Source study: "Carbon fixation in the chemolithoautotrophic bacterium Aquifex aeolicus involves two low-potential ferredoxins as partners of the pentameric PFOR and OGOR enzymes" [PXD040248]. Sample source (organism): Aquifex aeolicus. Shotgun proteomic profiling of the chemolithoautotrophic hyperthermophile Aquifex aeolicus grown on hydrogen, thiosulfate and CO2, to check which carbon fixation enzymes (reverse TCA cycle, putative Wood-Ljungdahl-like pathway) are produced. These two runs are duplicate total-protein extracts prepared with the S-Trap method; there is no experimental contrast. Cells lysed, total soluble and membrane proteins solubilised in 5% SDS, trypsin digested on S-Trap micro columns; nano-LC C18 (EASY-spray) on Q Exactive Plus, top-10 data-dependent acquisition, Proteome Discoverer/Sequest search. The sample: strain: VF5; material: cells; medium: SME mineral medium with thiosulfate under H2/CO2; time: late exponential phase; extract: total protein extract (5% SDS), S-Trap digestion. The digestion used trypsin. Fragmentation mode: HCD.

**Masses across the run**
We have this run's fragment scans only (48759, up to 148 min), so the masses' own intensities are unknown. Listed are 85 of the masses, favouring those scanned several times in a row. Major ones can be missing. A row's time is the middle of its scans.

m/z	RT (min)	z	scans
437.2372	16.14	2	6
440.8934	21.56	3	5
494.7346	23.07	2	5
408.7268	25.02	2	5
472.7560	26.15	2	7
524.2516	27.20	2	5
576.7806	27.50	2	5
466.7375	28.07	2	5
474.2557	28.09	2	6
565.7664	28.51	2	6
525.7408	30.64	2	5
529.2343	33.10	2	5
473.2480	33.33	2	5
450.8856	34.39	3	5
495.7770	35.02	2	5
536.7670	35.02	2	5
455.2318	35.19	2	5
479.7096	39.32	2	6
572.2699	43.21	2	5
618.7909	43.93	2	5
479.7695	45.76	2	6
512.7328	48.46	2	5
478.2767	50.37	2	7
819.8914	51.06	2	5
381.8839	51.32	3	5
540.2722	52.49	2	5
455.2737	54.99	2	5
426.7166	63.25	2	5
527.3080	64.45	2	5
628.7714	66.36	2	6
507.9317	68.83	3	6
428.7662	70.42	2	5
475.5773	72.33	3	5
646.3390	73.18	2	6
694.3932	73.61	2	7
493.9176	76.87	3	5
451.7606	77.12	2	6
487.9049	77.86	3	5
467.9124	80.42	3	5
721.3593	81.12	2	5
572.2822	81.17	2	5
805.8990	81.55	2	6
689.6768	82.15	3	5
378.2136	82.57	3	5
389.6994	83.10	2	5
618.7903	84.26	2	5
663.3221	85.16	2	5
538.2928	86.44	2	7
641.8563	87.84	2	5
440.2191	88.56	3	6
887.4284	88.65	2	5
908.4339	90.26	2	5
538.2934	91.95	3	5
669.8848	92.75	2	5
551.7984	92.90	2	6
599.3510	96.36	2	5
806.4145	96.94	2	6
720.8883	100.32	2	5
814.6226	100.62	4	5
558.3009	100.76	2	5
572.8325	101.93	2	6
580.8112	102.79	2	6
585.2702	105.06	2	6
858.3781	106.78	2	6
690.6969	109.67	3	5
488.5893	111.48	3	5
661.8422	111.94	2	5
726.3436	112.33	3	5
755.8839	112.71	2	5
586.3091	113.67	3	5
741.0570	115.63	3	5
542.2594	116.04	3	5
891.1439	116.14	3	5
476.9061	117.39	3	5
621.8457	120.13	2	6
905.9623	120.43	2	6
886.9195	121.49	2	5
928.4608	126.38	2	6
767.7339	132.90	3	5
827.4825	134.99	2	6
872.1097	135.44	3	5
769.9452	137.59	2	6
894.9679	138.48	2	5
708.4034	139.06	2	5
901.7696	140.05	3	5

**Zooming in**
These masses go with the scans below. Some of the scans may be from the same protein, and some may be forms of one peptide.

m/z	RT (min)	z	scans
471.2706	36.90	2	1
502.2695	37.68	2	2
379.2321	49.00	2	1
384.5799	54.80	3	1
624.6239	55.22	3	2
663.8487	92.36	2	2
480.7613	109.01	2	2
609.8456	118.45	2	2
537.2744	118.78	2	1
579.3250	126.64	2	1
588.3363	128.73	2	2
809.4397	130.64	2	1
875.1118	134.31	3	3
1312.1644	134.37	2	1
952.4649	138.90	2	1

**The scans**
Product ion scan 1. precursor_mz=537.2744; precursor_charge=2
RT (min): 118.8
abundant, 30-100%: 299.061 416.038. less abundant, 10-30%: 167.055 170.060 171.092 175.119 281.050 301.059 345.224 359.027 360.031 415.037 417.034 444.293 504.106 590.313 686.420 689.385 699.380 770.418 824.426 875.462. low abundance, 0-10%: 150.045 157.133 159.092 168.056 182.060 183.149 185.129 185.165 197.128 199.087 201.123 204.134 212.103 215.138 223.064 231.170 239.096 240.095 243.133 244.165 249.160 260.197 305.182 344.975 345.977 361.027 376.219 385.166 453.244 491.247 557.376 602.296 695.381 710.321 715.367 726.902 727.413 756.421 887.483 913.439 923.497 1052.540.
Best candidate: unknown

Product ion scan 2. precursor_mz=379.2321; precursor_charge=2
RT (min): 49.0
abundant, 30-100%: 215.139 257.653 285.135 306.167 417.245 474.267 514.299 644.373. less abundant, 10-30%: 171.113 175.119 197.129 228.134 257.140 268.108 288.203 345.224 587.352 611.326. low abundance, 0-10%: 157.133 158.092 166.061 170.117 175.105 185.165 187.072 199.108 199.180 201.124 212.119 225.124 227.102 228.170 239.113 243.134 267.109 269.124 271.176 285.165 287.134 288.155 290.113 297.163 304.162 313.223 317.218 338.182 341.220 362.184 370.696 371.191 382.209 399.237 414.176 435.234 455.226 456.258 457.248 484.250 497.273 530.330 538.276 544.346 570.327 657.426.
Best candidate: LGGLIER - firm
From: GTPase Der (der, O67749)
Peak annotations: 175.119 is y_1+ | 304.162 is y_2+ | 417.245 is y_3+ | 530.330 is y_4+ | 587.352 is y_5+ | 644.373 is y_6+ | 171.113 is b_2+ | 228.134 is b_3+ | 341.220 is b_4+ | 158.092 is y_1-NH3+ | 287.134 is y_2-NH3+ | 399.237 is y_3-H2O+ | 570.327 is y_5-NH3+ | 313.223 is a_4+

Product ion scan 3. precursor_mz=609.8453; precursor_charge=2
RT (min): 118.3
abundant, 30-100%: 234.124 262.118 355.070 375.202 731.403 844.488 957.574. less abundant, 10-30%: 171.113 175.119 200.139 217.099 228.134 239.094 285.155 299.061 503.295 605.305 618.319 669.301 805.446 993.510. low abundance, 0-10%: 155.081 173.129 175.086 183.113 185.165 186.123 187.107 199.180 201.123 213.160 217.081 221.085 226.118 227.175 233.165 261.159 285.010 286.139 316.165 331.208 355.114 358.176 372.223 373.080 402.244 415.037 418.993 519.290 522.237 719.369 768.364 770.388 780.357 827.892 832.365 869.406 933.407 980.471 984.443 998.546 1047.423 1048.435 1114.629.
Best candidate: NFILIDTAGVR - firm
From: GTPase Der (der, O67749)
Peak annotations: 175.119 is y_1+ | 331.208 is y_3+ | 402.244 is y_4+ | 503.295 is y_5+ | 618.319 is y_6+ | 731.403 is y_7+ | 844.488 is y_8+ | 957.574 is y_9+ | 262.118 is b_2+ | 375.202 is b_3+ | 358.176 is b_3-NH3+ | 234.124 is a_2+ | 199.180 is int IL-CO | 217.081 is int DT | 227.175 is int IL | 228.134 is int AGV | 233.165 is int FI-CO | 261.159 is int FI

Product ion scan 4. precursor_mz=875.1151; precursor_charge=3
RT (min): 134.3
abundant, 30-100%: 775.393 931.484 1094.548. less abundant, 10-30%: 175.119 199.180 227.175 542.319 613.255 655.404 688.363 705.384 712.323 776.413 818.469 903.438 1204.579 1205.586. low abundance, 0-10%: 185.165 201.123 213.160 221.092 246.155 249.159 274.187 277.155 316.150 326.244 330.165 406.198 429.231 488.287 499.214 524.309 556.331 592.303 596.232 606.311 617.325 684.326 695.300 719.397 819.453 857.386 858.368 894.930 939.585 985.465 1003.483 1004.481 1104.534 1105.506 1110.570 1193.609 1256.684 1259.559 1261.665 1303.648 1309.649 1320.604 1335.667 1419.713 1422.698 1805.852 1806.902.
Best candidate: LIVTDIYPASENNVYGVSAEELAR - firm
From: UDP-N-acetylmuramate--L-alanine ligase (murC, O67373)
Peak annotations: 175.119 is y_1+ | 246.155 is y_2+ | 488.287 is y_4+ | 617.325 is y_5+ | 688.363 is y_6+ | 775.393 is y_7+ | 931.484 is y_9+ | 1094.548 is y_10+ | 1193.609 is y_11+ | 1805.852 is y_17+ | 903.438 is y_17++ | 227.175 is b_2+ | 326.244 is b_3+ | 542.319 is b_5+ | 655.404 is b_6+ | 818.469 is b_7+ | 894.930 is y_17-NH3++ | 524.309 is b_5-H2O+ | 199.180 is a_2+ | 185.165 is int IV-CO | 201.123 is int VT | 213.160 is int IV | 221.092 is int YG | 249.159 is int IY-CO | 277.155 is int IY | 316.150 is int VTD | 330.165 is int TDI | 429.231 is int IVTD | 499.214 is int PASEN | 613.255 is int PASENN

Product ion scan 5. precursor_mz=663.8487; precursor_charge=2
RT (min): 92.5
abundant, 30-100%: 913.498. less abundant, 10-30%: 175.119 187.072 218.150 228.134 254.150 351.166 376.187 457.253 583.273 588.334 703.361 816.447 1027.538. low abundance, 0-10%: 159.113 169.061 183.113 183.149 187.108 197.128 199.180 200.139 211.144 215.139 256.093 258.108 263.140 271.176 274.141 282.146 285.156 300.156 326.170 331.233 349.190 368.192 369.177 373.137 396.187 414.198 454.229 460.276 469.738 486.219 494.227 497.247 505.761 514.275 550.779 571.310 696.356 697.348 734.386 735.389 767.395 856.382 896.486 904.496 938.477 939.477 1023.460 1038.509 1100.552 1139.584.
Best candidate: EGLNPLDQEIAK - firm
From: GTPase Der (der, O67749)
Peak annotations: 218.150 is y_2+ | 331.233 is y_3+ | 460.276 is y_4+ | 588.334 is y_5+ | 703.361 is y_6+ | 816.447 is y_7+ | 913.498 is y_8+ | 457.253 is y_8++ | 1027.538 is y_9+ | 514.275 is y_9++ | 187.072 is b_2+ | 300.156 is b_3+ | 414.198 is b_4+ | 200.139 is y_2-H2O+ | 571.310 is y_5-NH3+ | 505.761 is y_9-NH3++ | 169.061 is b_2-H2O+ | 282.146 is b_3-H2O+ | 396.187 is b_4-H2O+ | 494.227 is b_5-NH3+ | 183.149 is int PL-CO | 211.144 is int PL | 228.134 is int LN | 258.108 is int QE | 285.156 is int GLN | 326.170 is int PLD | 373.137 is int DQE | 454.229 is int PLDQ | 486.219 is int LDQE | 583.273 is int PLDQE | 696.356 is int PLDQEI

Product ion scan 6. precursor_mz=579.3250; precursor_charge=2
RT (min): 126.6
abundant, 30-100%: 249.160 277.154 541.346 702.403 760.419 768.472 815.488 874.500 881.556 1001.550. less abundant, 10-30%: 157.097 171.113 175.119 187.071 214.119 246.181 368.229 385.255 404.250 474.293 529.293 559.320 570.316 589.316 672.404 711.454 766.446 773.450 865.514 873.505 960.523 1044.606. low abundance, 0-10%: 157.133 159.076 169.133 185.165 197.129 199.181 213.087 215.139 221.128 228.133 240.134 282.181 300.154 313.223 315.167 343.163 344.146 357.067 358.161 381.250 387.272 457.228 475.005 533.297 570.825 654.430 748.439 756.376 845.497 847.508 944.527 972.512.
Best candidate: GVGELLDEVVK - firm
From: GTPase Der (der, O67749)
Peak annotations: 246.181 is y_2+ | 474.293 is y_4+ | 589.316 is y_5+ | 702.403 is y_6+ | 815.488 is y_7+ | 944.527 is y_8+ | 1001.550 is y_9+ | 157.097 is b_2+ | 214.119 is b_3+ | 343.163 is b_4+ | 315.167 is a_4+ | 570.316 is parent-H2O++ | 300.154 is int GEL | 344.146 is int DEV | 358.161 is int LDE | 457.228 is int LDEV
Likely co-fragmented peptide: YLLGGIGVPIR (2+, m/z 579.35): 175.119 is y_1+ | 277.154 is b_2+ | 385.255 is y_3+ | 541.346 is y_5+ | 654.430 is y_6+ | 711.454 is y_7+ | 768.472 is y_8+ | 773.450 is b_8+ | 881.556 is y_9+

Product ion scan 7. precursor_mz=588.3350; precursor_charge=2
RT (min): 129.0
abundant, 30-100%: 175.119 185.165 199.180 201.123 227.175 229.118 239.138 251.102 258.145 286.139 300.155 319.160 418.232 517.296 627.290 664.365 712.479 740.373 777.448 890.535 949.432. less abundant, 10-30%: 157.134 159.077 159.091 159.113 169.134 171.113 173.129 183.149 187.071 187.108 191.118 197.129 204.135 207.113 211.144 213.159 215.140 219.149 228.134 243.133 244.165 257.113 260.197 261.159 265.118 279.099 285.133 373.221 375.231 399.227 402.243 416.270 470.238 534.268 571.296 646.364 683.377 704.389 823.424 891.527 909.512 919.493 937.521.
Best candidate: ADVILFVVDGK - firm
From: GTPase Der (der, O67749)
Peak annotations: 204.135 is y_2+ | 319.160 is y_3+ | 418.232 is y_4+ | 517.296 is y_5+ | 664.365 is y_6+ | 777.448 is y_7+ | 890.535 is y_8+ | 187.071 is b_2+ | 286.139 is b_3+ | 399.227 is b_4+ | 187.108 is y_2-NH3+ | 646.364 is y_6-H2O+ | 159.077 is a_2+ | 258.145 is a_3+

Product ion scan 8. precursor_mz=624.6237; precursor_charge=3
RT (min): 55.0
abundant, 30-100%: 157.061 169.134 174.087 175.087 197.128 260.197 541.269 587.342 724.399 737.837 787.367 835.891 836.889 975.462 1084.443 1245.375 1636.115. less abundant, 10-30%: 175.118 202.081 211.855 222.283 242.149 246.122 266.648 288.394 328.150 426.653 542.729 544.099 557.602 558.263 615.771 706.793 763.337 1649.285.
Best candidate: NSPVYDDYGHHPTEIK - good
From: UDP-N-acetylmuramate--L-alanine ligase (murC, O67373)
Peak annotations: 260.197 is y_2+ | 587.342 is y_5+ | 724.399 is y_6+ | 541.269 is y_9++ | 737.837 is y_12++ | 787.367 is y_13++ | 835.891 is y_14++ | 557.602 is y_14+++ | 202.081 is b_2+ | 174.087 is a_2+ | 328.150 is int PTE

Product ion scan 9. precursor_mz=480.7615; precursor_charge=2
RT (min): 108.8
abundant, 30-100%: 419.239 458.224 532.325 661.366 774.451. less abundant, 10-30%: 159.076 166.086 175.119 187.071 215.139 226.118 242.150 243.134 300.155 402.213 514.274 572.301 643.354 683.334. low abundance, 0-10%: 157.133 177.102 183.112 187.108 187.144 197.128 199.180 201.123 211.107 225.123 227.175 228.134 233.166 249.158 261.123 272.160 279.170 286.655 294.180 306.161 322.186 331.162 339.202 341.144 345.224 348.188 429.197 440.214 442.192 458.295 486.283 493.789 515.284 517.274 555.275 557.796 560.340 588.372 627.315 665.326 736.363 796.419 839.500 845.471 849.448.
Best candidate: DAIEIPFR - firm
From: GTPase Der (der, O67749)
Peak annotations: 175.119 is y_1+ | 322.186 is y_2+ | 419.239 is y_3+ | 532.325 is y_4+ | 661.366 is y_5+ | 774.451 is y_6+ | 187.071 is b_2+ | 300.155 is b_3+ | 429.197 is b_4+ | 402.213 is y_3-NH3+ | 643.354 is y_5-H2O+ | 159.076 is a_2+ | 272.160 is a_3+ | 215.139 is int IE-CO | 225.123 is int IE-H2O | 243.134 is int IE

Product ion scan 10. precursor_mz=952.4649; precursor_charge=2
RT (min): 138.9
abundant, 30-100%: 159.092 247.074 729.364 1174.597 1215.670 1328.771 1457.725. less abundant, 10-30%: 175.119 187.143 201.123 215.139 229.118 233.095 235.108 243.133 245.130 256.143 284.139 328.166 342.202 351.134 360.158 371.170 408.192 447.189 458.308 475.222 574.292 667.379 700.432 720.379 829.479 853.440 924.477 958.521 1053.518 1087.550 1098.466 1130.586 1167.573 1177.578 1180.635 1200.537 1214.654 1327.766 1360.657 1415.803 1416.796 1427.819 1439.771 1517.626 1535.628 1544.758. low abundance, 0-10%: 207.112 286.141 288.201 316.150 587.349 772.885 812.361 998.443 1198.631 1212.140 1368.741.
Best candidate: MDISPWSEEELEGIIR - good
From: GTPase Der (der, O67749)
Peak annotations: 175.119 is y_1+ | 288.201 is y_2+ | 458.308 is y_4+ | 587.349 is y_5+ | 700.432 is y_6+ | 829.479 is y_7+ | 958.521 is y_8+ | 1087.550 is y_9+ | 1174.597 is y_10+ | 1360.657 is y_11+ | 1457.725 is y_12+ | 729.364 is y_12++ | 1544.758 is y_13+ | 772.885 is y_13++ | 247.074 is b_2+ | 360.158 is b_3+ | 447.189 is b_4+ | 201.123 is int IS | 215.139 is int EL-CO | 229.118 is int DI | 243.133 is int EL | 256.143 is int PW-CO | 284.139 is int PW | 316.150 is int DIS | 371.170 is int SPW | 159.092 is Imm-W

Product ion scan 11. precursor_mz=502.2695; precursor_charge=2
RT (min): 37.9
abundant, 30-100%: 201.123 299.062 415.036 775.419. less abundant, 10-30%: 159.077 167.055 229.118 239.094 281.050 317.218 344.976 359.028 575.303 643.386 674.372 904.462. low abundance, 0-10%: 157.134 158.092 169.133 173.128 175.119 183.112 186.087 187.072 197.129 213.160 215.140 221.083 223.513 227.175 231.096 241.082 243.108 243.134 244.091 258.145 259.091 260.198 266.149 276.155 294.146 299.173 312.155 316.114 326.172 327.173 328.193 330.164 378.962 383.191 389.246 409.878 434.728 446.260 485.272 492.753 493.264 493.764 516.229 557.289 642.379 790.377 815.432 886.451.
Best candidate: VETVEEGIK - firm
From: GTPase Der (der, O67749)
Peak annotations: 260.198 is y_2+ | 317.218 is y_3+ | 446.260 is y_4+ | 575.303 is y_5+ | 674.372 is y_6+ | 775.419 is y_7+ | 904.462 is y_8+ | 229.118 is b_2+ | 330.164 is b_3+ | 557.289 is y_5-H2O+ | 886.451 is y_8-H2O+ | 312.155 is b_3-H2O+ | 201.123 is a_2+ | 493.264 is parent-H2O++ | 316.114 is int EEG | 493.764 is parent-H2O++ iso1

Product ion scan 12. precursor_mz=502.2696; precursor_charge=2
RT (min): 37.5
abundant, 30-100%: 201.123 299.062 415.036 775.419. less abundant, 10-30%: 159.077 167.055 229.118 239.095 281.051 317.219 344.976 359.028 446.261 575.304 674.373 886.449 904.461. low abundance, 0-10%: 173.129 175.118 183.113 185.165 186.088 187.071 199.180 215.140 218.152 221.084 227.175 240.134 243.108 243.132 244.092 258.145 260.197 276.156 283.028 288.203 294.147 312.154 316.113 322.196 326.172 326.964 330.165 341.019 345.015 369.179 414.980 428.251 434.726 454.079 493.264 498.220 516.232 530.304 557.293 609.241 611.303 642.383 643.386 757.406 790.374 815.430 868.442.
Same precursor as scan 11 and at about the same time. The peaks in common include scan 11's b_3+, y_2+, y_3+, y_4+, y_5+, y_6+, y_7+ and y_8+.
Best candidate: VETVEEGIK - firm
From: GTPase Der (der, O67749)
Peak annotations: 260.197 is y_2+ | 317.219 is y_3+ | 446.261 is y_4+ | 575.304 is y_5+ | 674.373 is y_6+ | 775.419 is y_7+ | 904.461 is y_8+ | 229.118 is b_2+ | 330.165 is b_3+ | 428.251 is y_4-H2O+ | 557.293 is y_5-H2O+ | 757.406 is y_7-H2O+ | 886.449 is y_8-H2O+ | 312.154 is b_3-H2O+ | 201.123 is a_2+ | 493.264 is parent-H2O++ | 316.113 is int EEG

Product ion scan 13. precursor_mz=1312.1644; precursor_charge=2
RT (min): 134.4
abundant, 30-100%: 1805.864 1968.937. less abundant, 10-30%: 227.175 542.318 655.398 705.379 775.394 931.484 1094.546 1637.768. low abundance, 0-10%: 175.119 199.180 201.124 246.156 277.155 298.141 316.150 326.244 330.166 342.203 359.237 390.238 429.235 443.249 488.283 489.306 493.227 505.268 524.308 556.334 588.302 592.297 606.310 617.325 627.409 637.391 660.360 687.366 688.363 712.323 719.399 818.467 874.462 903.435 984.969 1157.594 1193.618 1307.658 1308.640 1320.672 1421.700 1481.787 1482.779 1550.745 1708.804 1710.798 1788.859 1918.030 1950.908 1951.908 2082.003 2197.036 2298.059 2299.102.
The same neutral mass as scan 4, in a different charge state and at about the same time. Shared peaks include that scan's y_5+, y_6+, y_7+, y_9+, y_10+, y_11+, y_17+ and y_17++.
Best candidate: LIVTDIYPASENNVYGVSAEELAR - firm
From: UDP-N-acetylmuramate--L-alanine ligase (murC, O67373)
Peak annotations: 175.119 is y_1+ | 246.156 is y_2+ | 359.237 is y_3+ | 488.283 is y_4+ | 617.325 is y_5+ | 688.363 is y_6+ | 775.394 is y_7+ | 874.462 is y_8+ | 931.484 is y_9+ | 1094.546 is y_10+ | 1193.618 is y_11+ | 1307.658 is y_12+ | 1421.700 is y_13+ | 1550.745 is y_14+ | 1637.768 is y_15+ | 1708.804 is y_16+ | 1805.864 is y_17+ | 903.435 is y_17++ | 1968.937 is y_18+ | 984.969 is y_18++ | 2082.003 is y_19+ | 2197.036 is y_20+ | 227.175 is b_2+ | 326.244 is b_3+ | 542.318 is b_5+ | 655.398 is b_6+ | 818.467 is b_7+ | 1950.908 is y_18-H2O+ | 1951.908 is y_18-NH3+ | 524.308 is b_5-H2O+ | 637.391 is b_6-H2O+ | 199.180 is a_2+ | 627.409 is a_6+ | 201.124 is int VT | 277.155 is int IY | 298.141 is int VTD-H2O | 316.150 is int VTD | 330.166 is int TDI | 429.235 is int IVTD | 493.227 is int TDIY

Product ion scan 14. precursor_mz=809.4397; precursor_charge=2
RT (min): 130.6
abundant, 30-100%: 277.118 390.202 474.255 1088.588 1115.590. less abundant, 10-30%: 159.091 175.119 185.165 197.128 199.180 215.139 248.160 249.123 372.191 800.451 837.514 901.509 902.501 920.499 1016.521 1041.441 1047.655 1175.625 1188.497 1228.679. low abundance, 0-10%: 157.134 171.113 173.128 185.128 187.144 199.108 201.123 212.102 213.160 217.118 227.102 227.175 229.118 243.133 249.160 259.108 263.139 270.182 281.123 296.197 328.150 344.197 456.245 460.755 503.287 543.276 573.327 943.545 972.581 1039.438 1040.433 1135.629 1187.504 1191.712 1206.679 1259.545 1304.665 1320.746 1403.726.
Best candidate: EFIIVDTGGLVPETK - firm
From: GTPase Der (der, O67749)
Peak annotations: 248.160 is y_2+ | 474.255 is y_4+ | 573.327 is y_5+ | 800.451 is y_8+ | 1016.521 is y_10+ | 1115.590 is y_11+ | 1228.679 is y_12+ | 277.118 is b_2+ | 390.202 is b_3+ | 503.287 is b_4+ | 456.245 is y_4-H2O+ | 259.108 is b_2-H2O+ | 372.191 is b_3-H2O+ | 249.123 is a_2+ | 171.113 is int GL | 185.165 is int IV-CO | 197.128 is int VP | 199.108 is int PE-CO | 199.180 is int II-CO | 213.160 is int IV | 227.102 is int PE | 227.175 is int II | 270.182 is int GLV | 328.150 is int PET

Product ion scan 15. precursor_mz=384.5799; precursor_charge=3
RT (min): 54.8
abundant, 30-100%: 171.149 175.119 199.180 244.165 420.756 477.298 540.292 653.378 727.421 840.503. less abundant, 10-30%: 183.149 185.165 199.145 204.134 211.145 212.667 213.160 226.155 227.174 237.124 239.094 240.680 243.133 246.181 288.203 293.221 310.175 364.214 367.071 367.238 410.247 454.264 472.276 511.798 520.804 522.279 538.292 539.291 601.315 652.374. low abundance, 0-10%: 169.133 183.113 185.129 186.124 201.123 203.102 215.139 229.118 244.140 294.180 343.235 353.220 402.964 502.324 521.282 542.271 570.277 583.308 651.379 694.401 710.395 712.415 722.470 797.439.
Best candidate: VVIIGRPNVGK - good
From: GTPase Der (der, O67749)
Peak annotations: 204.134 is y_2+ | 727.421 is y_7+ | 364.214 is y_7++ | 840.503 is y_8+ | 420.756 is y_8++ | 477.298 is y_9++ | 199.145 is b_2+ | 186.124 is y_2-H2O+ | 653.378 is y_6-NH3+ | 710.395 is y_7-NH3+ | 171.149 is a_2+

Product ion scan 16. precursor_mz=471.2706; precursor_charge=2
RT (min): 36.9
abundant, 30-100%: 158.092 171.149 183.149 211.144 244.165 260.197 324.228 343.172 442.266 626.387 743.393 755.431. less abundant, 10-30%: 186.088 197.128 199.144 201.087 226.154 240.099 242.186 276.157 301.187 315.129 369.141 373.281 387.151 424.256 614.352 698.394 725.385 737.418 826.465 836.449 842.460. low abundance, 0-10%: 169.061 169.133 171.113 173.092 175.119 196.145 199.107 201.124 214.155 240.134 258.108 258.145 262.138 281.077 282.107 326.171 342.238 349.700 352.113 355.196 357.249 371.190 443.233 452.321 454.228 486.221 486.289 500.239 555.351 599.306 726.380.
Best candidate: VVEQEIPK - firm
From: GTPase Der (der, O67749)
Peak annotations: 244.165 is y_2+ | 357.249 is y_3+ | 486.289 is y_4+ | 614.352 is y_5+ | 743.393 is y_6+ | 842.460 is y_7+ | 199.144 is b_2+ | 226.154 is y_2-H2O+ | 725.385 is y_6-H2O+ | 171.149 is a_2+ | 369.141 is int EQE-H2O | 371.190 is int QEI | 387.151 is int EQE | 486.221 is int VEQE | 500.239 is int EQEI
Likely co-fragmented peptide: NAEALPTPK (2+, m/z 470.76): 186.088 is b_2+ | 315.129 is b_3+ | 442.266 is y_4+ | 555.351 is y_5+ | 626.387 is y_6+ | 755.431 is y_7+ | 826.465 is y_8+

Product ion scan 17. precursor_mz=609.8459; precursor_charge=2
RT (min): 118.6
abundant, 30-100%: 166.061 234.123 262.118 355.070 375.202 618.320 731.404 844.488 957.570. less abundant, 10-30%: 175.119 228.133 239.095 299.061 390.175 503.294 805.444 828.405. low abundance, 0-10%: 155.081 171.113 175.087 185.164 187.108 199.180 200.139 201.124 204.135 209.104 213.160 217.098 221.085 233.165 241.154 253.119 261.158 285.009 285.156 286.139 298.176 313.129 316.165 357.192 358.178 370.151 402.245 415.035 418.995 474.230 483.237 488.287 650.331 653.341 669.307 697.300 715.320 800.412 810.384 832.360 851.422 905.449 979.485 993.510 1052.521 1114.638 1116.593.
The same precursor as scan 3 and at about the same time. The peaks in common include that scan's b_3+, y_1+, y_4+, y_5+, y_6+, y_7+, y_8+ and y_9+.
Best candidate: NFILIDTAGVR - firm
From: GTPase Der (der, O67749)
Peak annotations: 175.119 is y_1+ | 402.245 is y_4+ | 503.294 is y_5+ | 618.320 is y_6+ | 731.404 is y_7+ | 844.488 is y_8+ | 957.570 is y_9+ | 262.118 is b_2+ | 375.202 is b_3+ | 488.287 is b_4+ | 357.192 is b_3-H2O+ | 358.178 is b_3-NH3+ | 800.412 is b_7-NH3+ | 234.123 is a_2+ | 228.133 is int AGV | 233.165 is int FI-CO | 261.158 is int FI

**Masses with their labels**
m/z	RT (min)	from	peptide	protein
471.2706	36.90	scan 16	VVEQEIPK	der
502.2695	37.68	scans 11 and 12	VETVEEGIK	der
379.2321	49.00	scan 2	LGGLIER	der
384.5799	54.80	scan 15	VVIIGRPNVGK	der
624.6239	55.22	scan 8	NSPVYDDYGHHPTEIK	murC
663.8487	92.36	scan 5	EGLNPLDQEIAK	der
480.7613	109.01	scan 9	DAIEIPFR	der
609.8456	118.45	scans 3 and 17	NFILIDTAGVR	der
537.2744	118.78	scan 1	unknown	-
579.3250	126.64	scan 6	GVGELLDEVVK	der
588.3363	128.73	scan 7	ADVILFVVDGK	der
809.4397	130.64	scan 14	EFIIVDTGGLVPETK	der
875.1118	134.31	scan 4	LIVTDIYPASENNVYGVSAEELAR	murC
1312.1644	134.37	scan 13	LIVTDIYPASENNVYGVSAEELAR	murC
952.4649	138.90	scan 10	MDISPWSEEELEGIIR	der

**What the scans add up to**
- Scans 2, 3, 5, 6, 7, 9, 10, 11, 12, 14, 15, 16 and 17: 11 peptides of GTPase Der (der, O67749). These scans cover residues 5-15, 51-65, 75-105, 151-161, 168-176, 211-218, 223-233, 277-283 and 295-310 of its 433 residues.
- Scans 4, 8 and 13: 2 peptides of UDP-N-acetylmuramate--L-alanine ligase (murC, O67373). These scans cover residues 322-337 and 381-404 of its 454 residues.